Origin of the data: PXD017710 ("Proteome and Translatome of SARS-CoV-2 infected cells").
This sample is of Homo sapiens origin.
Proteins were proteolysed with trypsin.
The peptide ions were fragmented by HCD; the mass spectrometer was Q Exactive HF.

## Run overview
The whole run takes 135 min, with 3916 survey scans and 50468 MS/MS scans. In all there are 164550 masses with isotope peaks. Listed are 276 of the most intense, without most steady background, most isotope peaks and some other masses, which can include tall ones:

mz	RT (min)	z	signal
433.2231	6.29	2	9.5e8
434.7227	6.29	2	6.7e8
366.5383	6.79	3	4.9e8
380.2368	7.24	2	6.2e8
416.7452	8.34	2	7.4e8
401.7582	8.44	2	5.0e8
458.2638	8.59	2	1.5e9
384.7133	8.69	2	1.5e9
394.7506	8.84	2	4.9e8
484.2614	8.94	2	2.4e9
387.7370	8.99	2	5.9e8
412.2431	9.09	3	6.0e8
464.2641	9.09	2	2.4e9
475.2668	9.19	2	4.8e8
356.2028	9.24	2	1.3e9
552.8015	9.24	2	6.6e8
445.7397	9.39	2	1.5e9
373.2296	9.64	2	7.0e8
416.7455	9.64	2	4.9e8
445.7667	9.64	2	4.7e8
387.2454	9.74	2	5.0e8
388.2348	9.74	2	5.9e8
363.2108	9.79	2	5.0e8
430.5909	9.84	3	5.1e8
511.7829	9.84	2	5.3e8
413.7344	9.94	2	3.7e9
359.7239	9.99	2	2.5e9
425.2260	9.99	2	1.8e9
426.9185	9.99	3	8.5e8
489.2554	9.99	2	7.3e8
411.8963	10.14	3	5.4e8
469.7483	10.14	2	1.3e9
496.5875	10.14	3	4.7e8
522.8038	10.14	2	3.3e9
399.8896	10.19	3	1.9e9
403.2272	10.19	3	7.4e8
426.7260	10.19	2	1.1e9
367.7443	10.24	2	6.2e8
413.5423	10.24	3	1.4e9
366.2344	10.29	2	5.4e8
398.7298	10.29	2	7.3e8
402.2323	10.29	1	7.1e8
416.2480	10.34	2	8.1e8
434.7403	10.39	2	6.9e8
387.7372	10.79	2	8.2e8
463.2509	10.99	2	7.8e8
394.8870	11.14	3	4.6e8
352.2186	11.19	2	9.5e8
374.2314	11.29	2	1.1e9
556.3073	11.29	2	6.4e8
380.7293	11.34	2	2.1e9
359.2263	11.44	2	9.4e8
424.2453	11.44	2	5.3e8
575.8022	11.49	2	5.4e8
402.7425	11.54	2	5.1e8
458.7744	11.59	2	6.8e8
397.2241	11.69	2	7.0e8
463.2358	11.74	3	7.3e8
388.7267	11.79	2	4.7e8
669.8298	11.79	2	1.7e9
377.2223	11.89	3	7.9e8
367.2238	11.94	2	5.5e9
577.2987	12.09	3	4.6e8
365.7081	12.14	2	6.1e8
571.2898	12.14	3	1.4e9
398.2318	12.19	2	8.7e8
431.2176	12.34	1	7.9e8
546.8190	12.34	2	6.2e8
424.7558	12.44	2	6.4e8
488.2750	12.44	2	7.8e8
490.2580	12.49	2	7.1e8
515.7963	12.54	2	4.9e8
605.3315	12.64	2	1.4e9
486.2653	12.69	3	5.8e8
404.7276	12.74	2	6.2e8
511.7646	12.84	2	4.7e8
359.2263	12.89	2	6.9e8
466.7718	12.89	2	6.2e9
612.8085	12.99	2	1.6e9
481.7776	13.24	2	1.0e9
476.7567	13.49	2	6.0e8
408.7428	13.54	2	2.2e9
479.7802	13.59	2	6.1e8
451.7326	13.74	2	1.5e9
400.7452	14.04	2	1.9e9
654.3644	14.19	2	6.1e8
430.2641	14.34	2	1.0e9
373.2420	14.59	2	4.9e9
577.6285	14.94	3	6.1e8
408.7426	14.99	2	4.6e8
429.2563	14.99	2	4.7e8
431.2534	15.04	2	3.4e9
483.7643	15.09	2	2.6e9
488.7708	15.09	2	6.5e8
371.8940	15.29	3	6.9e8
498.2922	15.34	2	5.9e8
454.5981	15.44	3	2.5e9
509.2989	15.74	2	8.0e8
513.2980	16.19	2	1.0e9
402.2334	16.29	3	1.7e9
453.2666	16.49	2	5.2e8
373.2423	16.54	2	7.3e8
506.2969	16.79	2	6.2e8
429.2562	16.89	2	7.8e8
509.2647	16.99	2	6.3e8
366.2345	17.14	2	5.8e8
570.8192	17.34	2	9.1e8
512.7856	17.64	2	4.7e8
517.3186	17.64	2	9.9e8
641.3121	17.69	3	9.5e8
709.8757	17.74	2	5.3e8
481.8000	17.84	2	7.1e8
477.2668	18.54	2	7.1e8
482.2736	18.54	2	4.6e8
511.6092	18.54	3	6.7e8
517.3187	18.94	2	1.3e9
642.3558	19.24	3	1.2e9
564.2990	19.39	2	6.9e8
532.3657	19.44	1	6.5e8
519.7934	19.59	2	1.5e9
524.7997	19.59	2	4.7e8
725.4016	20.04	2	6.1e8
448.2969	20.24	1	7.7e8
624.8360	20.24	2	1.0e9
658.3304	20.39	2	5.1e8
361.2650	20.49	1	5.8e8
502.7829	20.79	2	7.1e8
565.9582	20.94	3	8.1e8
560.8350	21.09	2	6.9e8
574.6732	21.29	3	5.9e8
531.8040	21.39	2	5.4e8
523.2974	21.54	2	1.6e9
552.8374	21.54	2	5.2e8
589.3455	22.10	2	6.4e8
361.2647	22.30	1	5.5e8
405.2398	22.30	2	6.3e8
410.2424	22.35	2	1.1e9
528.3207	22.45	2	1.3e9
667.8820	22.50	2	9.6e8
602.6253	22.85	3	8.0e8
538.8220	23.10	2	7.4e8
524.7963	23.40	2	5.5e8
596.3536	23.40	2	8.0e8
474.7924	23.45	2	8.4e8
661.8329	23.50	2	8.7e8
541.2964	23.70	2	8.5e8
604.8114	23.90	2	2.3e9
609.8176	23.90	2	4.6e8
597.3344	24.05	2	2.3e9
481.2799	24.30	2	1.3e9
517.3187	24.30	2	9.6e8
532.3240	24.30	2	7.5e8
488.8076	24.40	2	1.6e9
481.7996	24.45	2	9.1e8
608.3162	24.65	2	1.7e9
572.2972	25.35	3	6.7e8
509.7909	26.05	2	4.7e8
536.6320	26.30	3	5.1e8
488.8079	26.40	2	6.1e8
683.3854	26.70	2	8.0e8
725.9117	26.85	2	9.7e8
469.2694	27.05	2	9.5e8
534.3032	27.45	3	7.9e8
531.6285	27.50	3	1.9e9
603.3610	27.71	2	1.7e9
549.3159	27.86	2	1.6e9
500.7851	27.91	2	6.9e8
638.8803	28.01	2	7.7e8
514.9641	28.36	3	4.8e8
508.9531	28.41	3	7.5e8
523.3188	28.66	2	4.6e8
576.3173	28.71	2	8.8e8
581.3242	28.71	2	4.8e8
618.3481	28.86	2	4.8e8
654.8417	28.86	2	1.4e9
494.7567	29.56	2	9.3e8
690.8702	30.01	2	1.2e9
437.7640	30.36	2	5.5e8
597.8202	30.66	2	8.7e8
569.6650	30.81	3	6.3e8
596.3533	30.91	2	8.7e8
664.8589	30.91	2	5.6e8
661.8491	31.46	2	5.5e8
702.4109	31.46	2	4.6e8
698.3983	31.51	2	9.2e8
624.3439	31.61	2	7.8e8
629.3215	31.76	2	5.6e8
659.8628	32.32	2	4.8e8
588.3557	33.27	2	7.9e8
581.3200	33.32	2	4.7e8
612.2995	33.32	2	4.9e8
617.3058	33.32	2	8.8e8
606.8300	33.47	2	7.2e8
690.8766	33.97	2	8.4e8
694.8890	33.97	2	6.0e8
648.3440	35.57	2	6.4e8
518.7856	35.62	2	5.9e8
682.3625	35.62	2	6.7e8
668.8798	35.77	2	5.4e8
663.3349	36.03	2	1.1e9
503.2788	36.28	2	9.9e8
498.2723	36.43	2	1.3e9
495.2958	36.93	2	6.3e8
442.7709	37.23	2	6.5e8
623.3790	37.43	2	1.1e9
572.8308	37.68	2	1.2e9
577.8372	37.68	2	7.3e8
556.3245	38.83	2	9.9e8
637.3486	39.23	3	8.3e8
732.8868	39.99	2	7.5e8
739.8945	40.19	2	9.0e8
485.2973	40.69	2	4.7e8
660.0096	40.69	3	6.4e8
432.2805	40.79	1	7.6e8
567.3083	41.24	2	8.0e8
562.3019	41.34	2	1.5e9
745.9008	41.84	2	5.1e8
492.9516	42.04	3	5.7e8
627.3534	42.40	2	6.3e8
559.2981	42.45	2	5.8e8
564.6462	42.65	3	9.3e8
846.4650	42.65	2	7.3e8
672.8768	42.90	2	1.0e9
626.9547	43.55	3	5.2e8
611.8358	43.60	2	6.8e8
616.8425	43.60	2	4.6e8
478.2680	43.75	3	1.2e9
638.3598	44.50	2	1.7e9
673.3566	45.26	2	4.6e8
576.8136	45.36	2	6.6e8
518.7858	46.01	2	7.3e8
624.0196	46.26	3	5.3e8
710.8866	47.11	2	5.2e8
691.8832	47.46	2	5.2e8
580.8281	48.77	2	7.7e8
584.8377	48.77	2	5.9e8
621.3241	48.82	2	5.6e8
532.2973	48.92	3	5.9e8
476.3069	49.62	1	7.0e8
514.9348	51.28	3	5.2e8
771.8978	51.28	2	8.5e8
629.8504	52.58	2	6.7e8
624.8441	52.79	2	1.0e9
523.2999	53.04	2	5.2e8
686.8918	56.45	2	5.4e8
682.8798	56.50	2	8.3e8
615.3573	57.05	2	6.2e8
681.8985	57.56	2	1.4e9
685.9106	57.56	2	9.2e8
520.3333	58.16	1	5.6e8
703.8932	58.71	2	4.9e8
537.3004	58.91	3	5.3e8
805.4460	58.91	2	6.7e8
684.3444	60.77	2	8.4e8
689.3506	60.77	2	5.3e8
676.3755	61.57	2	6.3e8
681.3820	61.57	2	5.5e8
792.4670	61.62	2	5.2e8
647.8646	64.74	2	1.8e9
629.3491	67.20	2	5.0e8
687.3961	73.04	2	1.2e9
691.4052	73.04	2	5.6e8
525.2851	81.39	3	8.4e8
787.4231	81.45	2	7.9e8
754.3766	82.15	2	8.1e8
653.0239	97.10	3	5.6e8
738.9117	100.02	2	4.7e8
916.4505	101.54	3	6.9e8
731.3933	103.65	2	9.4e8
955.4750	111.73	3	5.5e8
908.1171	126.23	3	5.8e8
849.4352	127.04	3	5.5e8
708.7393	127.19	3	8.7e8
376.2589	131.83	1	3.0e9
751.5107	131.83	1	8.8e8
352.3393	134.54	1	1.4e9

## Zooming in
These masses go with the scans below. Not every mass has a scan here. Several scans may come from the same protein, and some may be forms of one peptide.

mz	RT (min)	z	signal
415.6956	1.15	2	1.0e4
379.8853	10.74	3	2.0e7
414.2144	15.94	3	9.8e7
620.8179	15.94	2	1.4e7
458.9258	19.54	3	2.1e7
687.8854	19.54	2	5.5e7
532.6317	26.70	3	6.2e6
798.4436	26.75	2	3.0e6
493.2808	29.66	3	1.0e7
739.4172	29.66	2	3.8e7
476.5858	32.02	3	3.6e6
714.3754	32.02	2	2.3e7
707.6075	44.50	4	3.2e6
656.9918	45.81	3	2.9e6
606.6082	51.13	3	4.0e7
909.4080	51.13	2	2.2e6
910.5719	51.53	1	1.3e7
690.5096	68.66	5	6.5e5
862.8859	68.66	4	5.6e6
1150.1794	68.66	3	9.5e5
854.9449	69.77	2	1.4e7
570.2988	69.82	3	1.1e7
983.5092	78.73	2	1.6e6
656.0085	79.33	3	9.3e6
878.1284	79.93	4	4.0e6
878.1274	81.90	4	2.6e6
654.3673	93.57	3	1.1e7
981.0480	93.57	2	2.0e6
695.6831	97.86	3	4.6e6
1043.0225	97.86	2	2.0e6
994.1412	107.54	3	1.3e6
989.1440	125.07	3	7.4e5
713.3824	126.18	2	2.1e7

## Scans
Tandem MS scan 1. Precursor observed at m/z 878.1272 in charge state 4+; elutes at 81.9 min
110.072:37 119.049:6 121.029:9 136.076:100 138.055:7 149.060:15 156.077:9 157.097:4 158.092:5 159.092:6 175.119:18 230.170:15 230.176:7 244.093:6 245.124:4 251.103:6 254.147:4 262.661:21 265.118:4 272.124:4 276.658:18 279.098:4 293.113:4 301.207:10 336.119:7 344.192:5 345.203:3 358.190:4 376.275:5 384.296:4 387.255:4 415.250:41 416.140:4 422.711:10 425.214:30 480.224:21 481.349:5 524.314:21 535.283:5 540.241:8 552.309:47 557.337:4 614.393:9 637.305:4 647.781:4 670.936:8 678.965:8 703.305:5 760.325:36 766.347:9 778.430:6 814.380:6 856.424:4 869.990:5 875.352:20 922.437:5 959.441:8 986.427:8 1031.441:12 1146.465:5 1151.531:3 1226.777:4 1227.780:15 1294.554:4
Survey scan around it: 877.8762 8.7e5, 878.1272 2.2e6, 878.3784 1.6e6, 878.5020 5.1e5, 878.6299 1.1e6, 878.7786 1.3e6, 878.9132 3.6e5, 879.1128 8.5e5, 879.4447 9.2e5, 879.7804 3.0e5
Peptide call: (tmt)-ANHYEDYGDYWRGDYEVN(deam)GVDGYDYSR as its M+1 isotope
Conf.: strong, 90%
Fragment annotation: {"110.072": "immonium H", "136.076": "immonium Y", "157.097": "internal-GV", "158.092": "y_1-NH3", "159.092": "immonium W", "175.119": "y_1", "230.170": "cleaved tag", "245.124": "y_2-NH3", "251.103": "internal-YS", "265.118": "internal-YE-CO", "272.124": "internal-VN(deam)G", "276.658": "b_3 2+", "279.098": "internal-DY", "293.113": "internal-YE", "301.207": "b_1", "336.119": "internal-DYG", "358.190": "b_4 2+", "387.255": "a_2", "415.250": "b_2", "422.711": "b_5 2+", "425.214": "y_3", "480.224": "b_6 2+", "524.314": "a_3", "535.283": "b_3-NH3", "540.241": "y_4", "552.309": "b_3", "647.781": "b_9 2+", "703.305": "y_5", "760.325": "y_6", "875.352": "y_7", "959.441": "b_6", "986.427": "b_14 2+", "1031.441": "y_9", "1146.465": "y_10", "1294.554": "b_9"}

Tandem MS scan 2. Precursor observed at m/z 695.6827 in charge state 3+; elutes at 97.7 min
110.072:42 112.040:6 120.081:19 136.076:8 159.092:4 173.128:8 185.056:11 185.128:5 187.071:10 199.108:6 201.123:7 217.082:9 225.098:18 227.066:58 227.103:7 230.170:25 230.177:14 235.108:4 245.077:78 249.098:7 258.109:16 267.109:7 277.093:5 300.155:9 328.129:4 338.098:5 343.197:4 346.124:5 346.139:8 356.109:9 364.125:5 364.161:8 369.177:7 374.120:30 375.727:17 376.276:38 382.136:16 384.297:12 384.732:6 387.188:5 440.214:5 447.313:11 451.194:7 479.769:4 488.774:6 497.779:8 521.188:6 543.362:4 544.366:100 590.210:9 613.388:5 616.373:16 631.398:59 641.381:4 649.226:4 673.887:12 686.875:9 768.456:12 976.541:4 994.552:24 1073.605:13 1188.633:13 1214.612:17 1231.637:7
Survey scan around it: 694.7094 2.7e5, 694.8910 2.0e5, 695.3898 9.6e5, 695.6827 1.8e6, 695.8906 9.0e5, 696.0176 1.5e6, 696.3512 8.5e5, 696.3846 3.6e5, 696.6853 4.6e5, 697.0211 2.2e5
Peptide call: (ac)-SDEFSLADALPEHSPAK(tmt)
Conf.: very strong, 99%
Fragment annotation: {"110.072": "immonium H", "120.081": "immonium F", "173.128": "internal-SL-CO", "185.128": "internal-LA", "187.071": "internal-AD", "199.108": "internal-PE-CO", "201.123": "internal-SL", "217.082": "a_2", "225.098": "internal-HS", "227.066": "b_2-H2O", "227.103": "internal-PE", "230.170": "cleaved tag", "235.108": "internal-FS", "245.077": "b_2", "249.098": "internal-EH-H2O", "258.109": "internal-ADA", "267.109": "internal-EH", "300.155": "internal-LAD", "346.124": "a_3", "356.109": "b_3-H2O", "364.161": "internal-PEH", "374.120": "b_3", "375.727": "y_5-H2O 2+", "376.276": "y_1", "384.732": "y_5 2+", "387.188": "internal-SLAD", "447.313": "y_2", "451.194": "internal-PEHS", "488.774": "y_7-H2O 2+", "497.779": "y_7 2+", "521.188": "b_4", "544.366": "y_3", "590.210": "b_5-H2O", "613.388": "y_4-H2O", "631.398": "y_4", "768.456": "y_5", "976.541": "y_7-H2O", "994.552": "y_7"}

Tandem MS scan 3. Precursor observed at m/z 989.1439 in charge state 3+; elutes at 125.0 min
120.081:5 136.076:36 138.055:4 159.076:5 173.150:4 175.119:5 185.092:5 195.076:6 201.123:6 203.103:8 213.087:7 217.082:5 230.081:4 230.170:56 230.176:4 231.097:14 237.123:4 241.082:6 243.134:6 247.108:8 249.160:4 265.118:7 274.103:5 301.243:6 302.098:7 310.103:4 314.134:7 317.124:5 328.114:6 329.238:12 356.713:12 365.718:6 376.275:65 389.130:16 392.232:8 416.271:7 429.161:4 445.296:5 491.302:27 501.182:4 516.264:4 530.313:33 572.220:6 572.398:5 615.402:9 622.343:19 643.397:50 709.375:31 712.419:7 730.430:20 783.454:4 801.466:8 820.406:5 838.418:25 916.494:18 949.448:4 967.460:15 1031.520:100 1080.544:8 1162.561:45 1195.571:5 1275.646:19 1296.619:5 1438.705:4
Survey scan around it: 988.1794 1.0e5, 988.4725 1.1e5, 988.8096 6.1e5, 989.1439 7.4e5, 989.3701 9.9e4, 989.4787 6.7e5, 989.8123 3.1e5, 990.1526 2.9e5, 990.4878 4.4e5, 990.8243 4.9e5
Peptide call: (tmt)-VSNISADDMLYTETDLEESMDK(tmt) as its M+1 isotope
Conf.: very strong, 99%
Fragment annotation: {"136.076": "immonium Y", "159.076": "internal-SA", "201.123": "internal-IS", "203.103": "internal-TE-CO", "213.087": "internal-TE-H2O", "217.082": "internal-TD", "230.170": "cleaved tag", "231.097": "internal-TE", "237.123": "internal-YT-CO", "243.134": "internal-LE", "247.108": "internal-YT-H2O", "265.118": "internal-YT", "274.103": "internal-SAD", "301.243": "a_1", "302.098": "internal-ADD", "329.238": "b_1", "376.275": "y_1", "389.130": "internal-SADD", "416.271": "b_2", "491.302": "y_2", "530.313": "b_3", "615.402": "a_4", "622.343": "y_3", "643.397": "b_4", "709.375": "y_4", "712.419": "b_5-H2O", "730.430": "b_5", "783.454": "b_6-H2O", "801.466": "b_6", "820.406": "y_5-H2O", "838.418": "y_5", "916.494": "b_7", "949.448": "y_6-H2O", "967.460": "y_6", "1031.520": "b_8", "1080.544": "y_7", "1162.561": "b_9", "1195.571": "y_8", "1275.646": "b_10", "1296.619": "y_9", "1438.705": "b_11"}

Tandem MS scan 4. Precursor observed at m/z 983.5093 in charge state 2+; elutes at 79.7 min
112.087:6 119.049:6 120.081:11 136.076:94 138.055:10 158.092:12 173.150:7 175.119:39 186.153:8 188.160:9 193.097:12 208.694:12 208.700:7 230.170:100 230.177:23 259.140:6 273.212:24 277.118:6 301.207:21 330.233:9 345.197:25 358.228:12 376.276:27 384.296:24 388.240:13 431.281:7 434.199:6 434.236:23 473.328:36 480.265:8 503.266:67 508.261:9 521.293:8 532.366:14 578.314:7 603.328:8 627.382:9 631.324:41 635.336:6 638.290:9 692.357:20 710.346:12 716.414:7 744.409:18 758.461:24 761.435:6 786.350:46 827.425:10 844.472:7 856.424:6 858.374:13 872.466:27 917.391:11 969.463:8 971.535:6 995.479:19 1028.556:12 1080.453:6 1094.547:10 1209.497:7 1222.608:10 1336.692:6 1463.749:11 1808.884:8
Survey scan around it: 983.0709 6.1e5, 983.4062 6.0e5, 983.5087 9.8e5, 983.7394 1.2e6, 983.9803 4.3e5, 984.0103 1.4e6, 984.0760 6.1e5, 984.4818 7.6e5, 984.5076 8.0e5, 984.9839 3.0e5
Peptide call: (tmt)-ASDQLQVGVEFEASTR
Conf.: very strong, 99%
Fragment annotation: {"112.087": "immonium R-NH3", "120.081": "immonium F", "158.092": "y_1-NH3", "175.119": "y_1", "230.170": "cleaved tag", "259.140": "y_2-NH3", "273.212": "a_1", "301.207": "b_1", "388.240": "b_2", "434.236": "y_4", "503.266": "b_3", "603.328": "a_4", "631.324": "b_4", "710.346": "y_6", "716.414": "a_5", "744.409": "b_5", "844.472": "a_6", "872.466": "b_6", "971.535": "b_7", "995.479": "y_9", "1028.556": "b_8", "1094.547": "y_10", "1222.608": "y_11", "1463.749": "y_13"}

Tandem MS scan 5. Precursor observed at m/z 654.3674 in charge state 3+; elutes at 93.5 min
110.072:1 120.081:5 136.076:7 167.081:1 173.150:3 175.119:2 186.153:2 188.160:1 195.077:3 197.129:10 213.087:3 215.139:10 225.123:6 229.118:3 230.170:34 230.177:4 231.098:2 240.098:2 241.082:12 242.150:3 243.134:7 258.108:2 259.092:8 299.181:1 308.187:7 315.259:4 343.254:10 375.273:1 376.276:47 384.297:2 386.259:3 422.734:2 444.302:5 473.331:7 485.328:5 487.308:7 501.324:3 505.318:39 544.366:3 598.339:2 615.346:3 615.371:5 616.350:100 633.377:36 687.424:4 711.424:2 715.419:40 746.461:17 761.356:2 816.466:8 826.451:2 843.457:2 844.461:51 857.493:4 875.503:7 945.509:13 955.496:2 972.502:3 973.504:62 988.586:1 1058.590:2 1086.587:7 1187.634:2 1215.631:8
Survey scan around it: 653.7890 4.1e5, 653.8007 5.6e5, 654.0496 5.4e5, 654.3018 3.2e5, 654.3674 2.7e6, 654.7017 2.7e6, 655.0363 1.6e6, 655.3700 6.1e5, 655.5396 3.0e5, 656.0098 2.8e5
Peptide call: (tmt)-LTGDVEELEIQEK(tmt)
Conf.: very strong, 99%
Fragment annotation: {"215.139": "internal-EL-CO", "225.123": "internal-EL-H2O", "229.118": "internal-VE", "230.170": "cleaved tag", "231.098": "internal-EE-CO", "240.098": "internal-QE-H2O", "241.082": "internal-EE-H2O", "242.150": "internal-IQ", "243.134": "internal-EL", "258.108": "internal-QE", "259.092": "internal-EE", "308.187": "y_3-H2O 2+", "315.259": "a_1", "343.254": "b_1", "376.276": "y_1", "444.302": "b_2", "473.331": "a_3", "487.308": "y_2-H2O", "501.324": "b_3", "505.318": "y_2", "598.339": "b_4-H2O", "615.371": "y_3-H2O", "616.350": "b_4", "633.377": "y_3", "687.424": "a_5", "715.419": "b_5", "746.461": "y_4", "816.466": "a_6", "826.451": "b_6-H2O", "844.461": "b_6", "857.493": "y_5-H2O", "875.503": "y_5", "945.509": "a_7", "955.496": "b_7-H2O", "973.504": "b_7", "988.586": "y_6", "1058.590": "a_8", "1086.587": "b_8", "1187.634": "a_9", "1215.631": "b_9"}

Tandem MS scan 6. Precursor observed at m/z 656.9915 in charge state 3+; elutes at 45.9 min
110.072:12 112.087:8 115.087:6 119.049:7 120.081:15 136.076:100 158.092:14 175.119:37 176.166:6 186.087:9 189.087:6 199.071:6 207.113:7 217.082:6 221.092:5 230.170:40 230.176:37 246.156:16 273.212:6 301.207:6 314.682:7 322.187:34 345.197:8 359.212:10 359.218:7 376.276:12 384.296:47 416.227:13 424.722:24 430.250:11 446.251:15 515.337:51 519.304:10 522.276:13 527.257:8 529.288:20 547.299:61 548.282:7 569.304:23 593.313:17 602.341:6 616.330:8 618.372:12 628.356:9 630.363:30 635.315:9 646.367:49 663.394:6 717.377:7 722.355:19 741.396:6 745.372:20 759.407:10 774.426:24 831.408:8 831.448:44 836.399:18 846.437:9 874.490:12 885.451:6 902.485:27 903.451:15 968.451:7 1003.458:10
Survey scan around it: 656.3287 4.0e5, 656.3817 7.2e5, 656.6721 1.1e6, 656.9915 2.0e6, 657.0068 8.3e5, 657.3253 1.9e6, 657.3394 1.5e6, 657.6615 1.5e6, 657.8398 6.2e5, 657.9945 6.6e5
Peptide call: (tmt)-EYAENIGDGRSPEFR
Conf.: very strong, 99%
Fragment annotation: {"112.087": "immonium R-NH3", "120.081": "immonium F", "136.076": "immonium Y", "158.092": "y_1-NH3", "175.119": "y_1", "230.170": "cleaved tag", "322.187": "y_2", "359.212": "b_1", "424.722": "y_7 2+", "522.276": "b_2", "548.282": "y_4", "593.313": "b_3", "635.315": "y_5", "722.355": "b_4", "831.408": "y_7-NH3", "836.399": "b_5", "1003.458": "y_9-NH3"}

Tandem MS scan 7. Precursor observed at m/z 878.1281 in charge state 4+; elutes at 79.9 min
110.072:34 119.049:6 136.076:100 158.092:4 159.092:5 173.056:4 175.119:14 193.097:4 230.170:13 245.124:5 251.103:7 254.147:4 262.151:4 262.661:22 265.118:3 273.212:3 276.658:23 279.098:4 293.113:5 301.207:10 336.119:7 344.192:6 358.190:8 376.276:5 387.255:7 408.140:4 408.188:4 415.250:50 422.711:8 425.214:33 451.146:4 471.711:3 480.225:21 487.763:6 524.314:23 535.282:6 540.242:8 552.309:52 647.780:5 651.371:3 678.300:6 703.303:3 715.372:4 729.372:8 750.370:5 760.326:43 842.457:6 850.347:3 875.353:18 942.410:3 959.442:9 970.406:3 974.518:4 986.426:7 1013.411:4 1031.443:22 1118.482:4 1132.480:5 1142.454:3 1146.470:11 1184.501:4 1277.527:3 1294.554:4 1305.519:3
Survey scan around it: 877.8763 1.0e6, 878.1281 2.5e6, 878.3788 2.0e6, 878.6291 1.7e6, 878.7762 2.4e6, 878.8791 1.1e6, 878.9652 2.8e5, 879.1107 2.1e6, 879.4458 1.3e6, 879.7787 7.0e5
Peptide call: (tmt)-ANHYEDYGDYWRGDYEVN(deam)GVDGYDYSR as its M+1 isotope
Conf.: strong, 90%
Fragment annotation: {"110.072": "immonium H", "136.076": "immonium Y", "158.092": "y_1-NH3", "159.092": "immonium W", "173.056": "internal-GD", "175.119": "y_1", "230.170": "cleaved tag", "245.124": "y_2-NH3", "251.103": "internal-YS", "262.151": "y_2", "265.118": "internal-YE-CO", "273.212": "a_1", "276.658": "b_3 2+", "279.098": "internal-DY", "293.113": "internal-YE", "301.207": "b_1", "336.119": "internal-DYG", "358.190": "b_4 2+", "387.255": "a_2", "408.140": "internal-YED", "408.188": "y_3-NH3", "415.250": "b_2", "422.711": "b_5 2+", "425.214": "y_3", "451.146": "internal-DYGD", "471.711": "b_6-NH3 2+", "480.225": "b_6 2+", "524.314": "a_3", "535.282": "b_3-NH3", "540.242": "y_4", "552.309": "b_3", "647.780": "b_9 2+", "703.303": "y_5", "715.372": "b_4", "760.326": "y_6", "875.353": "y_7", "942.410": "b_6-NH3", "959.442": "b_6", "986.426": "b_14 2+", "1031.443": "y_9", "1132.480": "b_16 2+", "1146.470": "y_10", "1277.527": "b_9-NH3", "1294.554": "b_9"}

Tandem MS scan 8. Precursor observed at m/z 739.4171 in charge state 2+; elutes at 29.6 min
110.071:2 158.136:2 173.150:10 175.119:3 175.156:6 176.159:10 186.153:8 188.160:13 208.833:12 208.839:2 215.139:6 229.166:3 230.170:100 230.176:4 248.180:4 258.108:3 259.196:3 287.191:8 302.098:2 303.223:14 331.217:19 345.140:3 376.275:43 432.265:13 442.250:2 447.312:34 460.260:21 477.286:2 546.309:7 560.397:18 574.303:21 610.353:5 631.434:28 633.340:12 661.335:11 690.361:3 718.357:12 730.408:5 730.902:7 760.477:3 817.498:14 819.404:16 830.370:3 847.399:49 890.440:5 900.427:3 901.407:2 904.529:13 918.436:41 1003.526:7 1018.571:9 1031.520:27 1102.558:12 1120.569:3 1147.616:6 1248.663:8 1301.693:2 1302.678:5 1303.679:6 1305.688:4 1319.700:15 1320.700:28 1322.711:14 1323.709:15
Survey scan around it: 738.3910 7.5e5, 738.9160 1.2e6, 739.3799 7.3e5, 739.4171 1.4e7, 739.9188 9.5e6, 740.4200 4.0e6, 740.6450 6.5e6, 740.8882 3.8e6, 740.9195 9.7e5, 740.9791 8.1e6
Peptide call: (tmt)-TENSGEALAK(tmt)
Conf.: very strong, 99%
Fragment annotation: {"230.170": "cleaved tag", "258.108": "internal-GEA", "303.223": "a_1", "331.217": "b_1", "345.140": "internal-SGEA", "376.275": "y_1", "432.265": "a_2", "442.250": "b_2-H2O", "447.312": "y_2", "460.260": "b_2", "546.309": "a_3", "560.397": "y_3", "574.303": "b_3", "631.434": "y_4", "633.340": "a_4", "661.335": "b_4", "690.361": "a_5", "718.357": "b_5", "730.408": "p-H2O 2+", "730.902": "p-NH3 2+", "760.477": "y_5", "817.498": "y_6", "819.404": "a_6", "830.370": "b_6-NH3", "847.399": "b_6", "890.440": "a_7", "900.427": "b_7-H2O", "901.407": "b_7-NH3", "904.529": "y_7", "918.436": "b_7", "1003.526": "a_8", "1018.571": "y_8", "1031.520": "b_8", "1102.558": "b_9", "1147.616": "y_9"}

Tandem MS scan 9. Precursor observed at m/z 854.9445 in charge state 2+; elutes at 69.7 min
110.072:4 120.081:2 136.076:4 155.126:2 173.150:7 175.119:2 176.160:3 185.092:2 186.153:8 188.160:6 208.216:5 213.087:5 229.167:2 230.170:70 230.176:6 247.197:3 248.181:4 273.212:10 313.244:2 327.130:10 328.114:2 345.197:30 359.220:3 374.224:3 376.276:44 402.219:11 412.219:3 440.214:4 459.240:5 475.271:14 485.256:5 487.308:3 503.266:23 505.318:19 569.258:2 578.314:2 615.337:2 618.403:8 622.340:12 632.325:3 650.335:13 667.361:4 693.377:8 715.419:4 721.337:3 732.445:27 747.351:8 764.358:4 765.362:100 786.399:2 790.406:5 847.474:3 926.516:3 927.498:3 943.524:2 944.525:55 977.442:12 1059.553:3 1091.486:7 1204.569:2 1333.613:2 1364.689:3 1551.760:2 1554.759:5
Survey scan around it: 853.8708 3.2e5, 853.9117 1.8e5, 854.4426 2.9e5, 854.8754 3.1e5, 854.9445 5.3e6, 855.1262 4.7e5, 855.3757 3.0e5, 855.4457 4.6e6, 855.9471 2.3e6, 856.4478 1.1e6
Peptide call: (tmt)-DGTFDPDNLEK(tmt)
Conf.: very strong, 99%
Fragment annotation: {"120.081": "immonium F", "185.092": "internal-DP-CO", "213.087": "internal-DP", "230.170": "cleaved tag", "327.130": "internal-PDN", "328.114": "internal-DPD", "345.197": "b_1", "374.224": "a_2", "376.276": "y_1", "402.219": "b_2", "440.214": "internal-PDNL", "475.271": "a_3", "485.256": "b_3-H2O", "487.308": "y_2-H2O", "503.266": "b_3", "505.318": "y_2", "569.258": "internal-PDNLE", "618.403": "y_3", "622.340": "a_4", "632.325": "b_4-H2O", "650.335": "b_4", "715.419": "y_4-NH3", "732.445": "y_4", "747.351": "b_5-H2O", "765.362": "b_5", "847.474": "y_5", "926.516": "y_6-H2O", "927.498": "y_6-NH3", "944.525": "y_6", "977.442": "b_7", "1059.553": "y_7", "1091.486": "b_8", "1204.569": "b_9", "1333.613": "b_10", "1364.689": "y_10"}

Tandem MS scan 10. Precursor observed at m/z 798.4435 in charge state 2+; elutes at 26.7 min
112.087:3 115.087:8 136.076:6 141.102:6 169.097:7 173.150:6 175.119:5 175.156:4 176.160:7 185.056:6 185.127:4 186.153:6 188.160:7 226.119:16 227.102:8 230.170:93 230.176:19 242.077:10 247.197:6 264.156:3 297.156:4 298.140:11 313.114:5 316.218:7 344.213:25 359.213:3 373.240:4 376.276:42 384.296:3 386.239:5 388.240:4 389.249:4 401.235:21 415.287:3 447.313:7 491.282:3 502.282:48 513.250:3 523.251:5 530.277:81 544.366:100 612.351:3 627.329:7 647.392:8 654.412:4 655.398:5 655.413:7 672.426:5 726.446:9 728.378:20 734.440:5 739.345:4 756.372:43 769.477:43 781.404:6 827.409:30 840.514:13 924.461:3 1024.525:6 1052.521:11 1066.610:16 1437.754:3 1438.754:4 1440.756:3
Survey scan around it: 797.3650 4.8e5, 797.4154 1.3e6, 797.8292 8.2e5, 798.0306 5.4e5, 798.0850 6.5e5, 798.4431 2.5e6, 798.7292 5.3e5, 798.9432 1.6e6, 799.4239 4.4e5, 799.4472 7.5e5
Peptide call: (tmt)-NGEPEAPQPAK(tmt)
Conf.: very strong, 99%
Fragment annotation: {"141.102": "internal-AP-CO", "169.097": "internal-AP", "226.119": "internal-PQ", "227.102": "internal-EP", "230.170": "cleaved tag", "297.156": "internal-APQ", "298.140": "internal-PEA", "316.218": "a_1", "344.213": "b_1", "373.240": "a_2", "376.276": "y_1", "401.235": "b_2", "447.313": "y_2", "502.282": "a_3", "513.250": "b_3-NH3", "523.251": "internal-PEAPQ", "530.277": "b_3", "544.366": "y_3", "627.329": "b_4", "654.412": "y_4-H2O", "655.398": "y_4-NH3", "672.426": "y_4", "728.378": "a_5", "739.345": "b_5-NH3", "756.372": "b_5", "769.477": "y_5", "827.409": "b_6", "840.514": "y_6", "924.461": "b_7", "1024.525": "a_8", "1052.521": "b_8", "1066.610": "y_8"}

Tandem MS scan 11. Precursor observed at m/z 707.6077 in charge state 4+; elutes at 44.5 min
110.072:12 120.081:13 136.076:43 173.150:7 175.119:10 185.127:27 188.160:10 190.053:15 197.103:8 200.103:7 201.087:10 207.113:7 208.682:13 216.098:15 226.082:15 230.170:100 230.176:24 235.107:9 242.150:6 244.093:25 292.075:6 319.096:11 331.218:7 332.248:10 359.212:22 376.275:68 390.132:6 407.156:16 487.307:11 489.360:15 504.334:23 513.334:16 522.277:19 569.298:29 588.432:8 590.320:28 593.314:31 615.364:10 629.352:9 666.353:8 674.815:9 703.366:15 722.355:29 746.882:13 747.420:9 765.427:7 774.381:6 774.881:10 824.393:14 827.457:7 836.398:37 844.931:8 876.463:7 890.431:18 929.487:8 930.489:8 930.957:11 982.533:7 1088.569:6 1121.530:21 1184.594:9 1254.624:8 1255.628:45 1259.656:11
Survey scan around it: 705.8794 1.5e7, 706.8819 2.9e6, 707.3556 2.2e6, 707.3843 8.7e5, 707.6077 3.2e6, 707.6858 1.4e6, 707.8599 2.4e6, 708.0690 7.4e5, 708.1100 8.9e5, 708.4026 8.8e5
Peptide call: (tmt)-EYAENIGDGRSPEFRENEQK(tmt) as its M+1 isotope
Conf.: very strong, 99%
Fragment annotation: {"120.081": "immonium F", "136.076": "immonium Y", "201.087": "internal-AE", "207.113": "internal-YA-CO", "216.098": "internal-EN-CO", "226.082": "internal-EN-H2O", "230.170": "cleaved tag", "235.107": "internal-YA", "244.093": "internal-EN", "331.218": "a_1", "359.212": "b_1", "376.275": "y_1", "487.307": "y_2-NH3", "504.334": "y_2", "522.277": "b_2", "569.298": "y_12 3+", "590.320": "y_7 2+", "593.314": "b_3", "615.364": "y_3-H2O", "703.366": "y_9 2+", "722.355": "b_4", "746.882": "y_10 2+", "747.420": "y_4", "824.393": "b_13 2+", "836.398": "b_5", "844.931": "y_12-NH3 2+", "876.463": "y_5", "930.957": "y_14-NH3 2+", "1121.530": "b_8"}

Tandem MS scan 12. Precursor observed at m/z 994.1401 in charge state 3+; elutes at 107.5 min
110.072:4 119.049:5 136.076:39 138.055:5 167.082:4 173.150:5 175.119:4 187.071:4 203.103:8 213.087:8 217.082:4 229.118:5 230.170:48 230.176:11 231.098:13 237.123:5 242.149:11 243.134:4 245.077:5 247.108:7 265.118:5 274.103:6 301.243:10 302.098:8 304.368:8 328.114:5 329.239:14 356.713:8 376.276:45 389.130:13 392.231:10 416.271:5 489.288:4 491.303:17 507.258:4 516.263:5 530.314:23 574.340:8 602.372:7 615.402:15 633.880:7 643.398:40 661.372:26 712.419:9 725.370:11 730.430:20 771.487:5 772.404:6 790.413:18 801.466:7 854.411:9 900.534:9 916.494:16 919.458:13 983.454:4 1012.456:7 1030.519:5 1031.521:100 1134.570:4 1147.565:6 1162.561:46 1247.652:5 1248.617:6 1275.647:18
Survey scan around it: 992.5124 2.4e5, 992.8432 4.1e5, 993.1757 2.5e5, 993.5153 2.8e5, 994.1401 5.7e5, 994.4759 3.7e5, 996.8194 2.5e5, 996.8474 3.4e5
Peptide call: (tmt)-VSNISADDMLYTETDLEESM(ox)DK(tmt)
Conf.: very strong, 99%
Fragment annotation: {"136.076": "immonium Y", "187.071": "internal-AD", "203.103": "internal-TE-CO", "213.087": "internal-TE-H2O", "217.082": "internal-TD", "229.118": "internal-DL", "230.170": "cleaved tag", "231.098": "internal-TE", "237.123": "internal-YT-CO", "243.134": "internal-LE", "247.108": "internal-YT-H2O", "265.118": "internal-YT", "274.103": "internal-SAD", "301.243": "a_1", "302.098": "internal-ADD", "329.239": "b_1", "376.276": "y_1", "389.130": "internal-SADD", "416.271": "b_2", "491.303": "y_2", "530.314": "b_3", "574.340": "y_3-CH4SO", "615.402": "a_4", "643.398": "b_4", "661.372": "y_4-CH4SO", "712.419": "b_5-H2O", "725.370": "y_4", "730.430": "b_5", "790.413": "y_5-CH4SO", "801.466": "b_6", "854.411": "y_5", "916.494": "b_7", "919.458": "y_6-CH4SO", "983.454": "y_6", "1031.521": "b_8", "1134.570": "a_9", "1147.565": "y_8-CH4SO", "1162.561": "b_9", "1247.652": "a_10", "1248.617": "y_9-CH4SO", "1275.647": "b_10"}

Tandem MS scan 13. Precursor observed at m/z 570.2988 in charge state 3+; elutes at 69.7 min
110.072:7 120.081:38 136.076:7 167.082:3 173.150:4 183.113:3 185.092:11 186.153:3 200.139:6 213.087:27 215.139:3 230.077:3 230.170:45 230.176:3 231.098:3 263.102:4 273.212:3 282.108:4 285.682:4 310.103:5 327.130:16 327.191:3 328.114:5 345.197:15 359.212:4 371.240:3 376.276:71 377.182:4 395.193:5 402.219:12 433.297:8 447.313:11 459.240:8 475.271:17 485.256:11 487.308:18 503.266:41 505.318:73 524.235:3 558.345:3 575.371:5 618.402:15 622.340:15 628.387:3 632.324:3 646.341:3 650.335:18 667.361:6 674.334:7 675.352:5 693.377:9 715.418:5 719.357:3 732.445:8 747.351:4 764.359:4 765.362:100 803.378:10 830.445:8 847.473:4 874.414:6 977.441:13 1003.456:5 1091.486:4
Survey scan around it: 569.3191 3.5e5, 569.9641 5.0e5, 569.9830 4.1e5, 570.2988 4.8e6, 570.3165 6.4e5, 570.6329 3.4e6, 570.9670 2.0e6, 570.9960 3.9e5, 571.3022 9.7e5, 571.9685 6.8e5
The same neutral mass as scan 9, in a different charge state and at about the same time. The peaks in common include scan 9's b_5, b_7, b_8, y_1, y_2, y_3, y_4 and y_5.
Peptide call: (tmt)-DGTFDPDNLEK(tmt)
Conf.: very strong, 99%
Fragment annotation: {"120.081": "immonium F", "185.092": "internal-DP-CO", "213.087": "internal-DP", "230.077": "internal-DN", "230.170": "cleaved tag", "263.102": "internal-FD", "327.130": "internal-PDN", "328.114": "internal-DPD", "345.197": "b_1", "376.276": "y_1", "402.219": "b_2", "475.271": "a_3", "485.256": "b_3-H2O", "487.308": "y_2-H2O", "503.266": "b_3", "505.318": "y_2", "618.402": "y_3", "622.340": "a_4", "632.324": "b_4-H2O", "650.335": "b_4", "674.334": "y_10-NH3 2+", "715.418": "y_4-NH3", "732.445": "y_4", "747.351": "b_5-H2O", "765.362": "b_5", "830.445": "y_5-NH3", "847.473": "y_5", "977.441": "b_7", "1091.486": "b_8"}

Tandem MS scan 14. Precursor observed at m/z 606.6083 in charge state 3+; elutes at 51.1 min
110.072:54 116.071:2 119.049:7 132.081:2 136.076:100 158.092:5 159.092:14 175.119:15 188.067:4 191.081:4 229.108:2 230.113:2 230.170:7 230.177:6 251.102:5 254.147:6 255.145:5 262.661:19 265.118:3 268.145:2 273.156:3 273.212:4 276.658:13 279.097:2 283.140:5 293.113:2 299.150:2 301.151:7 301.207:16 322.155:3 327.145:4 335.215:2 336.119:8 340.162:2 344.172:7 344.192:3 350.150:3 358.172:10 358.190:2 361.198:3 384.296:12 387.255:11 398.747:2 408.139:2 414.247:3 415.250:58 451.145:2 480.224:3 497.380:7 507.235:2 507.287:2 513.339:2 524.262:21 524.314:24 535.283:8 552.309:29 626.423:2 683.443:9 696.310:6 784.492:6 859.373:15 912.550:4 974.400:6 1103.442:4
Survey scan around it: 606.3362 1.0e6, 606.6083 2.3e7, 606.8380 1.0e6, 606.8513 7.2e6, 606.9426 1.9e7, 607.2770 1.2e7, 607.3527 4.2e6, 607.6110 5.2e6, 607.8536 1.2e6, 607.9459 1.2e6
Peptide call: (tmt)-ANHYEDYGDYWR
Conf.: very strong, 99%
Fragment annotation: {"110.072": "immonium H", "136.076": "immonium Y", "158.092": "y_1-NH3", "159.092": "immonium W", "175.119": "y_1", "230.170": "cleaved tag", "251.102": "internal-DY-CO", "265.118": "internal-YE-CO", "268.145": "b_3-NH3 2+", "273.212": "a_1", "276.658": "b_3 2+", "279.097": "internal-DY", "293.113": "internal-YE", "301.207": "b_1", "322.155": "internal-YW-CO", "336.119": "internal-DYG", "344.172": "y_2-NH3", "350.150": "internal-YW", "358.190": "b_4 2+", "361.198": "y_2", "387.255": "a_2", "408.139": "internal-YED", "415.250": "b_2", "451.145": "internal-DYGD", "480.224": "b_6 2+", "507.235": "y_3-NH3", "524.262": "y_3", "524.314": "a_3", "535.283": "b_3-NH3", "552.309": "b_3", "696.310": "y_5", "859.373": "y_6", "974.400": "y_7", "1103.442": "y_8"}

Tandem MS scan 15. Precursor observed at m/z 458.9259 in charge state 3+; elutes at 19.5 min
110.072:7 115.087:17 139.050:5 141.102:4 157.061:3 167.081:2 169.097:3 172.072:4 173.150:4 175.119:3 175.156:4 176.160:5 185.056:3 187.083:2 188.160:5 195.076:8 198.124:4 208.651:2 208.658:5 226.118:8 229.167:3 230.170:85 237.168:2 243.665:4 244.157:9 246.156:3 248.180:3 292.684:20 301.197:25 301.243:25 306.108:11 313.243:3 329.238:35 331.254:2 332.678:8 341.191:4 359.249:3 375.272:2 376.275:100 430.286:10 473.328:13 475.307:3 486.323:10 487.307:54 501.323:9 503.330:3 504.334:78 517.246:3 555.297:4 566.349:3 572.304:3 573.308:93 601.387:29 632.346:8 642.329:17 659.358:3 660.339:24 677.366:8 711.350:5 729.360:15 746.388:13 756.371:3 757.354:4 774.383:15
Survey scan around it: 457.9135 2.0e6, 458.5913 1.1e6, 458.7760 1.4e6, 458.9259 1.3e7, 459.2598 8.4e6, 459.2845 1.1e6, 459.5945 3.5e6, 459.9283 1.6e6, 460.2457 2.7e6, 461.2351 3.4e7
Peptide call: (tmt)-VEDSNPQK(tmt)
Conf.: very strong, 99%
Fragment annotation: {"198.124": "internal-PQ-CO", "226.118": "internal-PQ", "230.170": "cleaved tag", "244.157": "y_2-NH3 2+", "292.684": "y_3-NH3 2+", "301.197": "y_3 2+", "301.243": "a_1", "329.238": "b_1", "359.249": "y_1-NH3", "376.275": "y_1", "430.286": "a_2", "486.323": "y_2-H2O", "487.307": "y_2-NH3", "504.334": "y_2", "555.297": "b_3-H2O", "573.308": "b_3", "601.387": "y_3", "632.346": "a_4", "642.329": "b_4-H2O", "660.339": "b_4", "746.388": "a_5", "756.371": "b_5-H2O", "757.354": "b_5-NH3", "774.383": "b_5"}

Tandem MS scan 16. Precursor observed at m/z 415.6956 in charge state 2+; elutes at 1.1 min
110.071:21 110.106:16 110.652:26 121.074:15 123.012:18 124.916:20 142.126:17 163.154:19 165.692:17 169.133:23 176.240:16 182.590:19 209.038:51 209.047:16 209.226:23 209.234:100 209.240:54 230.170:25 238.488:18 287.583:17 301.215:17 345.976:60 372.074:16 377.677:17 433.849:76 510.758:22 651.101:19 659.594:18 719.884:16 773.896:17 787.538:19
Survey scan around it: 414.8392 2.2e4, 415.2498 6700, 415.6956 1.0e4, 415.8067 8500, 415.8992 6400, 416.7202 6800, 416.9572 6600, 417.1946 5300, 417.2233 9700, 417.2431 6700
Peptide call: unassigned

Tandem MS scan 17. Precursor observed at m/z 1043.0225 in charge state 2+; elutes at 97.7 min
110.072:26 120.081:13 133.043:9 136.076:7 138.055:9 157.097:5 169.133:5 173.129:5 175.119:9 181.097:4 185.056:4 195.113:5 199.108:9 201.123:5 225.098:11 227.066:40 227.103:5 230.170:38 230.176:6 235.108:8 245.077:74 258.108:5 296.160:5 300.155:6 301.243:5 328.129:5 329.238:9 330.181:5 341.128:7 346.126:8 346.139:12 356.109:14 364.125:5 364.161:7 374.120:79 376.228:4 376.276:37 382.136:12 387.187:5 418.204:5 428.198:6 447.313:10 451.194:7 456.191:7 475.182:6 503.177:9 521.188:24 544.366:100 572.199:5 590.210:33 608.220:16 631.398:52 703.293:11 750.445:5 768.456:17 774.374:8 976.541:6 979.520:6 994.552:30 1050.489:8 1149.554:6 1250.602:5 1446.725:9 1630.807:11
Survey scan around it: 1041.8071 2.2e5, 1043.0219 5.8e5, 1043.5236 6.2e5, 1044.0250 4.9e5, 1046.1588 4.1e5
The same neutral mass as scan 2, at another charge and at about the same time. Shared peaks include that scan's b_3, b_4, y_1, y_2, y_3, y_4, y_5 and y_7.
Peptide call: (ac)-SDEFSLADALPEHSPAK(tmt)
Conf.: very strong, 99%
Fragment annotation: {"110.072": "immonium H", "120.081": "immonium F", "173.129": "internal-SL-CO", "199.108": "internal-PE-CO", "201.123": "internal-SL", "225.098": "internal-HS", "227.066": "b_2-H2O", "227.103": "internal-PE", "230.170": "cleaved tag", "235.108": "internal-FS", "245.077": "b_2", "258.108": "internal-ADA", "300.155": "internal-LAD", "346.126": "a_3", "356.109": "b_3-H2O", "364.161": "internal-PEH", "374.120": "b_3", "376.276": "y_1", "387.187": "internal-SLAD", "447.313": "y_2", "451.194": "internal-PEHS", "503.177": "b_4-H2O", "521.188": "b_4", "544.366": "y_3", "590.210": "b_5-H2O", "608.220": "b_5", "631.398": "y_4", "703.293": "b_6-H2O", "750.445": "y_5-H2O", "768.456": "y_5", "976.541": "y_7-H2O", "994.552": "y_7"}

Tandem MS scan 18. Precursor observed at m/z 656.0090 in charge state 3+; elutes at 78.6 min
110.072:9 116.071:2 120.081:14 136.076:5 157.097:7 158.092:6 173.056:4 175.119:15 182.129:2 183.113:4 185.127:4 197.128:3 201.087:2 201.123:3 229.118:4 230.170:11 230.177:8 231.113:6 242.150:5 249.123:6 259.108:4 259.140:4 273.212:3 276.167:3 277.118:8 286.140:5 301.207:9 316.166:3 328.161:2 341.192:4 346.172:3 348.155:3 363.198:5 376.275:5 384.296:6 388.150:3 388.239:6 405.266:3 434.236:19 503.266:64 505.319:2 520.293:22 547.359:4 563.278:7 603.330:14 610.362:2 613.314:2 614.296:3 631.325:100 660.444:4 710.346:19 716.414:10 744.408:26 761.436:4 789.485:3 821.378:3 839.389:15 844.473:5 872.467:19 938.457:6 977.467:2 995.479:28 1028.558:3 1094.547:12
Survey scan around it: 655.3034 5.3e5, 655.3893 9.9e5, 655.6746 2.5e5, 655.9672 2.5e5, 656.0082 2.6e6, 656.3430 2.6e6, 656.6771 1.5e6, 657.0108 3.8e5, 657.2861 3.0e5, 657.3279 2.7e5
Same neutral mass as scan 4, at another charge. Shared peaks include that scan's b_5, b_6, b_8, y_1, y_4, y_6, y_9 and y_10.
Peptide call: (tmt)-ASDQLQVGVEFEASTR
Conf.: very strong, 99%
Fragment annotation: {"120.081": "immonium F", "157.097": "internal-VG", "158.092": "y_1-NH3", "175.119": "y_1", "201.087": "internal-EA", "201.123": "internal-VE-CO", "229.118": "internal-VE", "230.170": "cleaved tag", "242.150": "internal-QL", "249.123": "internal-EF-CO", "259.108": "internal-EF-H2O", "259.140": "y_2-NH3", "273.212": "a_1", "276.167": "y_2", "277.118": "internal-EF", "286.140": "internal-GVE", "301.207": "b_1", "346.172": "y_3-NH3", "348.155": "internal-FEA", "363.198": "y_3", "388.239": "b_2", "434.236": "y_4", "503.266": "b_3", "563.278": "y_5", "603.330": "a_4", "613.314": "b_4-H2O", "614.296": "b_4-NH3", "631.325": "b_4", "710.346": "y_6", "716.414": "a_5", "744.408": "b_5", "821.378": "y_7-H2O", "839.389": "y_7", "844.473": "a_6", "872.467": "b_6", "938.457": "y_8", "977.467": "y_9-H2O", "995.479": "y_9", "1028.558": "b_8", "1094.547": "y_10"}

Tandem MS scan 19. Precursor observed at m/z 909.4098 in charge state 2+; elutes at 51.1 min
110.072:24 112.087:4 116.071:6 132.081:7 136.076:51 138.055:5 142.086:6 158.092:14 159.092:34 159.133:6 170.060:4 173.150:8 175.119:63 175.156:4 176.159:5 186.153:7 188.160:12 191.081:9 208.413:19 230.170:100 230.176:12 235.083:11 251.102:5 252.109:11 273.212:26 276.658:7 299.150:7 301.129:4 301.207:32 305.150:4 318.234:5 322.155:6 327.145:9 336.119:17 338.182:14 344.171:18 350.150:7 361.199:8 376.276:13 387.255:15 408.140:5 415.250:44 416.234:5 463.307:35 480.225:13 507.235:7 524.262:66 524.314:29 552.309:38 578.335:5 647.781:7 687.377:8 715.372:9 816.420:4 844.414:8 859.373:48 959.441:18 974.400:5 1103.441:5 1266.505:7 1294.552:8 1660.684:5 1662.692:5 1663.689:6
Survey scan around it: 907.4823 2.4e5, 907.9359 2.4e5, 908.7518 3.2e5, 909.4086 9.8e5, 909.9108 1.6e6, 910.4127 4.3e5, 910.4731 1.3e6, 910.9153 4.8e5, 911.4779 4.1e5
The same neutral mass as scan 14, at another charge and at about the same time. The peaks in common include that scan's b_3, b_6 2+, y_1, y_2, y_3, y_6, y_7 and y_8.
Peptide call: (tmt)-ANHYEDYGDYWR
Conf.: very strong, 99%
Fragment annotation: {"110.072": "immonium H", "112.087": "immonium R-NH3", "136.076": "immonium Y", "158.092": "y_1-NH3", "159.092": "immonium W", "175.119": "y_1", "230.170": "cleaved tag", "252.109": "internal-NH", "273.212": "a_1", "301.129": "internal-HY", "301.207": "b_1", "322.155": "internal-YW-CO", "336.119": "internal-DYG", "344.171": "y_2-NH3", "350.150": "internal-YW", "361.199": "y_2", "387.255": "a_2", "408.140": "internal-YED", "415.250": "b_2", "480.225": "b_6 2+", "507.235": "y_3-NH3", "524.262": "y_3", "524.314": "a_3", "552.309": "b_3", "647.781": "b_9 2+", "687.377": "a_4", "715.372": "b_4", "816.420": "a_5", "844.414": "b_5", "859.373": "y_6", "959.441": "b_6", "974.400": "y_7", "1103.441": "y_8", "1266.505": "y_9", "1294.552": "b_9"}

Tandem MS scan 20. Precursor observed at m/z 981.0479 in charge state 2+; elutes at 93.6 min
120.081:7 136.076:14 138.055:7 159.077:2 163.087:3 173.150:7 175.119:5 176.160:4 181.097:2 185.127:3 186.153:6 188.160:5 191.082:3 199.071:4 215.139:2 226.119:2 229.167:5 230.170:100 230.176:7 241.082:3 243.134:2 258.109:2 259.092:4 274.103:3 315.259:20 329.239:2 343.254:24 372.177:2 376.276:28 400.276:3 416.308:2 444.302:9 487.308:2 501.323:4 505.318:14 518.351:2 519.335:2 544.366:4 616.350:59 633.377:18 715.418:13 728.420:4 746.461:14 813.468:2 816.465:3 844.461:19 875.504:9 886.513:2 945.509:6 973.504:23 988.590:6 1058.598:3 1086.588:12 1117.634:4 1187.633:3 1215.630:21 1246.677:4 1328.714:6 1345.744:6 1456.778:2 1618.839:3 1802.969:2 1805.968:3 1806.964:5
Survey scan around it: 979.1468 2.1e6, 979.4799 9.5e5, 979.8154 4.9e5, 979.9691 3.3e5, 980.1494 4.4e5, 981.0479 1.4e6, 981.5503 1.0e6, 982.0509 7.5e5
Same neutral mass as scan 5, at another charge and at about the same time. Recurring here: scan 5's b_8, b_9, y_1, y_2, y_3, y_4, y_5 and y_6.
Peptide call: (tmt)-LTGDVEELEIQEK(tmt)
Conf.: very strong, 99%
Fragment annotation: {"159.077": "internal-TG", "215.139": "internal-EL-CO", "230.170": "cleaved tag", "241.082": "internal-EE-H2O", "243.134": "internal-EL", "258.109": "internal-QE", "259.092": "internal-EE", "274.103": "internal-TGD", "315.259": "a_1", "343.254": "b_1", "372.177": "internal-EEL", "376.276": "y_1", "416.308": "a_2", "444.302": "b_2", "487.308": "y_2-H2O", "501.323": "b_3", "505.318": "y_2", "616.350": "b_4", "633.377": "y_3", "715.418": "b_5", "746.461": "y_4", "816.465": "a_6", "844.461": "b_6", "875.504": "y_5", "945.509": "a_7", "973.504": "b_7", "988.590": "y_6", "1058.598": "a_8", "1086.588": "b_8", "1117.634": "y_7", "1187.633": "a_9", "1215.630": "b_9", "1246.677": "y_8", "1328.714": "b_10", "1345.744": "y_9", "1456.778": "b_11", "1618.839": "y_12"}

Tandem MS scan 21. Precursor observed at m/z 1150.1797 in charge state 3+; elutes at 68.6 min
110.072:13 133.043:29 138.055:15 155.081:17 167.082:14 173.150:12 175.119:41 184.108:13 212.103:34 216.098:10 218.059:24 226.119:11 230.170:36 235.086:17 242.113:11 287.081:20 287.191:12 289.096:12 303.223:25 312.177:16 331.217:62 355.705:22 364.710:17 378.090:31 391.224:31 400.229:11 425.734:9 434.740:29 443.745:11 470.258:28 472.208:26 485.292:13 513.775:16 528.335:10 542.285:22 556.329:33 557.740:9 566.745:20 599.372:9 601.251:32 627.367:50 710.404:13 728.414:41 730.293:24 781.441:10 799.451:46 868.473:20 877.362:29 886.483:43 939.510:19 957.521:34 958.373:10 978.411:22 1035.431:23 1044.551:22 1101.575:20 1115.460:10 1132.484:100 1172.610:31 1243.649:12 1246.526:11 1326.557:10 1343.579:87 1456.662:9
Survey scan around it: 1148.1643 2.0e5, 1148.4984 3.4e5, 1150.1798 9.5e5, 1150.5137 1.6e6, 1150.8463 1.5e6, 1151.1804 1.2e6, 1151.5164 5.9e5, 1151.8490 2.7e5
Peptide call: (tmt)-TPGAATASASGAAEDGAC(cam)GC(cam)LPNPGTFEEC(cam)HR
Conf.: very strong, 99%
Fragment annotation: {"110.072": "immonium H", "133.043": "immonium C(cam)", "155.081": "internal-PG", "175.119": "y_1", "184.108": "internal-PN-CO", "212.103": "internal-PN", "216.098": "internal-ASG", "218.059": "internal-C(cam)G", "226.119": "internal-PGA", "230.170": "cleaved tag", "289.096": "internal-GAC(cam)", "303.223": "a_1", "312.177": "y_2", "331.217": "b_1", "378.090": "internal-C(cam)GC(cam)", "472.208": "y_3", "485.292": "b_3", "528.335": "a_4", "556.329": "b_4", "557.740": "y_9-H2O 2+", "566.745": "y_9 2+", "599.372": "a_5", "601.251": "y_4", "627.367": "b_5", "710.404": "b_6-H2O", "728.414": "b_6", "730.293": "y_5", "781.441": "b_7-H2O", "799.451": "b_7", "868.473": "b_8-H2O", "877.362": "y_6", "886.483": "b_8", "939.510": "b_9-H2O", "957.521": "b_9", "978.411": "y_7", "1035.431": "y_8", "1044.551": "b_10", "1101.575": "b_11", "1115.460": "y_9-NH3", "1132.484": "y_9", "1172.610": "b_12", "1243.649": "b_13", "1246.526": "y_10", "1326.557": "y_11-NH3", "1343.579": "y_11", "1456.662": "y_12"}

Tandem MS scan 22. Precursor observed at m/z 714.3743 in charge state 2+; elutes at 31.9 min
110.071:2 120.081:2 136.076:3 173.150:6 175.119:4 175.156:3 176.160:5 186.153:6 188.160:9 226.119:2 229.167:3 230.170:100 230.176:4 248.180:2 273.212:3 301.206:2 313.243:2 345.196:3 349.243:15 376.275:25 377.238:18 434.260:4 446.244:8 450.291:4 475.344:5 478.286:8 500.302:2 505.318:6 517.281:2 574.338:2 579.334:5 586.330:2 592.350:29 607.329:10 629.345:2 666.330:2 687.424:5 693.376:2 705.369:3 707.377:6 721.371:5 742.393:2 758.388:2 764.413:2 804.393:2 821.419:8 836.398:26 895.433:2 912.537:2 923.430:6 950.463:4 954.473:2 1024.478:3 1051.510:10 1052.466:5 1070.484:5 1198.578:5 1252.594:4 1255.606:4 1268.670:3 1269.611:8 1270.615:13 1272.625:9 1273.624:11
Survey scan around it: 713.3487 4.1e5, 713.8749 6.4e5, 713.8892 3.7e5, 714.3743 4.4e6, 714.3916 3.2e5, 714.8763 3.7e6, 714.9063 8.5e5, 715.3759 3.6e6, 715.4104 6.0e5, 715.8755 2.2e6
Peptide call: (tmt)-FTENDSEK(tmt)
Conf.: very strong, 99%
Fragment annotation: {"120.081": "immonium F", "230.170": "cleaved tag", "349.243": "a_1", "376.275": "y_1", "377.238": "b_1", "450.291": "a_2", "478.286": "b_2", "505.318": "y_2", "574.338": "y_3-H2O", "579.334": "a_3", "592.350": "y_3", "607.329": "b_3", "693.376": "a_4", "705.369": "p-H2O 2+", "707.377": "y_4", "721.371": "b_4", "804.393": "y_5-NH3", "821.419": "y_5", "836.398": "b_5", "895.433": "a_6", "923.430": "b_6", "950.463": "y_6", "1024.478": "a_7", "1051.510": "y_7", "1052.466": "b_7"}
Looks chimeric with: (tmt)-TDAPQPDVK(tmt) [z=2] - b_2 446.244, y_2 475.344, b_3 517.281, y_4 687.424, b_5 742.393, y_6 912.537, b_7 954.473

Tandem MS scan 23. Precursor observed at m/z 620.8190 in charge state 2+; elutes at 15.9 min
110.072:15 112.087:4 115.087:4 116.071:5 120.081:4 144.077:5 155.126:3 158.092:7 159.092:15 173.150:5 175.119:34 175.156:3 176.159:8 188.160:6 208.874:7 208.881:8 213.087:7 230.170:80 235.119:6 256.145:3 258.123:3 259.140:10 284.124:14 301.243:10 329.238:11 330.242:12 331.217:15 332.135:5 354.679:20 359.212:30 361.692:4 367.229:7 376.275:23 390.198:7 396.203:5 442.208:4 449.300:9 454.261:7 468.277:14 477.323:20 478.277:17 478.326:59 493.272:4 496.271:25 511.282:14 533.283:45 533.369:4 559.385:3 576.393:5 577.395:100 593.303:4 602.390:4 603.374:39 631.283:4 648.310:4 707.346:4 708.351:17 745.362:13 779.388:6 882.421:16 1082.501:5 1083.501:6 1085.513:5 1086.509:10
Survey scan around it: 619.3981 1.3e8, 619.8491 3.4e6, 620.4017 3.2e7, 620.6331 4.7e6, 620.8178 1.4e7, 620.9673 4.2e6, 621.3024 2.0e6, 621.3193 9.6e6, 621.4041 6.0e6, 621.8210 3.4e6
Peptide call: (tmt)-EHPDAWTR
Conf.: very strong, 99%
Fragment annotation: {"110.072": "immonium H", "112.087": "immonium R-NH3", "158.092": "y_1-NH3", "159.092": "immonium W", "175.119": "y_1", "230.170": "cleaved tag", "259.140": "y_2-NH3", "284.124": "internal-PDA", "331.217": "a_1", "354.679": "b_4 2+", "359.212": "b_1", "390.198": "b_5 2+", "468.277": "a_2", "496.271": "b_2", "533.283": "y_4", "631.283": "y_5-NH3", "648.310": "y_5", "708.351": "b_4", "745.362": "y_6", "779.388": "b_5", "882.421": "y_7"}
Looks chimeric with: (tmt)-HSGPNSADSANDGFVR [z=3] - b_2 454.261, y_4 478.277, b_3 511.282, y_5 593.303, y_6 707.346, b_9 1082.501

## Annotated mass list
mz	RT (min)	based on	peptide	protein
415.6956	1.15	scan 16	not assigned	-
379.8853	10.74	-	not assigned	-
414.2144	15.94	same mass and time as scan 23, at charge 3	(tmt)-EHPDAWTR	XPO1
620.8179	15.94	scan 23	(tmt)-EHPDAWTR	XPO1
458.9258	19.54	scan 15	(tmt)-VEDSNPQK(tmt)	THYN1
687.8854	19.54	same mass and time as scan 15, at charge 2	(tmt)-VEDSNPQK(tmt)	THYN1
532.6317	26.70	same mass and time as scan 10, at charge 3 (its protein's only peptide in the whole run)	(tmt)-NGEPEAPQPAK(tmt)	ANXA13 (rests on one peptide)
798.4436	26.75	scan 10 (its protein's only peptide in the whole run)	(tmt)-NGEPEAPQPAK(tmt)	ANXA13 (rests on one peptide)
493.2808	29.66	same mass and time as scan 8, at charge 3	(tmt)-TENSGEALAK(tmt)	THYN1
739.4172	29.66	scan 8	(tmt)-TENSGEALAK(tmt)	THYN1
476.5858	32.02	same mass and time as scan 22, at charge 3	(tmt)-FTENDSEK(tmt)	CTNNBL1
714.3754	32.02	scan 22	(tmt)-FTENDSEK(tmt)	CTNNBL1
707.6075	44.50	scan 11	(tmt)-EYAENIGDGRSPEFRENEQK(tmt) as its M+1 isotope	CTNNBL1
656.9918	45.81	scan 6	(tmt)-EYAENIGDGRSPEFR	CTNNBL1
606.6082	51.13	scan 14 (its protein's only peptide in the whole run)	(tmt)-ANHYEDYGDYWR	ACE2 (rests on one peptide)
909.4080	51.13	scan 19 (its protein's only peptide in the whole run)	(tmt)-ANHYEDYGDYWR	ACE2 (rests on one peptide)
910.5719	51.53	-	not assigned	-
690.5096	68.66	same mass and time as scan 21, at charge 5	(tmt)-TPGAATASASGAAEDGAC(cam)GC(cam)LPNPGTFEEC(cam)HR	TOMM40
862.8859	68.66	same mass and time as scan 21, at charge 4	(tmt)-TPGAATASASGAAEDGAC(cam)GC(cam)LPNPGTFEEC(cam)HR	TOMM40
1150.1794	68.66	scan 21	(tmt)-TPGAATASASGAAEDGAC(cam)GC(cam)LPNPGTFEEC(cam)HR	TOMM40
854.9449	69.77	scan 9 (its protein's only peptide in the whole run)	(tmt)-DGTFDPDNLEK(tmt)	MRPL41 (rests on one peptide)
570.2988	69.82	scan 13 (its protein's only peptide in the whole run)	(tmt)-DGTFDPDNLEK(tmt)	MRPL41 (rests on one peptide)
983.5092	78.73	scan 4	(tmt)-ASDQLQVGVEFEASTR	TOMM40
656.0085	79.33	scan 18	(tmt)-ASDQLQVGVEFEASTR	TOMM40
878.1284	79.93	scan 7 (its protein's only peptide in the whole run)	(tmt)-ANHYEDYGDYWRGDYEVN(deam)GVDGYDYSR as its M+1 isotope	ACE2 (rests on one peptide)
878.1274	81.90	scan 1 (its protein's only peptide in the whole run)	(tmt)-ANHYEDYGDYWRGDYEVN(deam)GVDGYDYSR as its M+1 isotope	ACE2 (rests on one peptide)
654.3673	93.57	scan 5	(tmt)-LTGDVEELEIQEK(tmt)	CPSF3
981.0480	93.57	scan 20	(tmt)-LTGDVEELEIQEK(tmt)	CPSF3
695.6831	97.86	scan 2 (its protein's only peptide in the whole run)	(ac)-SDEFSLADALPEHSPAK(tmt)	MAPK1IP1L (rests on one peptide)
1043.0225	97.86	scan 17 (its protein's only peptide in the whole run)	(ac)-SDEFSLADALPEHSPAK(tmt)	MAPK1IP1L (rests on one peptide)
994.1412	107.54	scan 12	(tmt)-VSNISADDMLYTETDLEESM(ox)DK(tmt)	CPSF3
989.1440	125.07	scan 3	(tmt)-VSNISADDMLYTETDLEESMDK(tmt) as its M+1 isotope	CPSF3
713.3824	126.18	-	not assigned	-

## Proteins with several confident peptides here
- Scans 1, 7, 14 and 19: 2 peptides of Angiotensin-converting enzyme 2 (ACE2, Q9BYF1). These scans cover residues 193-219 of its 805 residues.
- Scans 3, 5, 12 and 20: 2 peptides of Cleavage and polyadenylation specificity factor subunit 3 (CPSF3, Q9UKF6). These scans cover residues 113-134 and 533-545 of its 684 residues.
- Scans 4, 18 and 21: 2 peptides of Mitochondrial import receptor subunit TOM40 homolog (TOMM40, O96008). These scans cover residues 57-88 and 278-293 of its 361 residues.
- Scans 6, 11 and 22: 3 peptides of Beta-catenin-like protein 1 (CTNNBL1, Q8WYA6). These scans cover residues 430-437 and 535-554 of its 563 residues.
- Scans 8 and 15: 2 peptides of Thymocyte nuclear protein 1 (THYN1, Q9P016). These scans cover residues 25-42 of its 225 residues.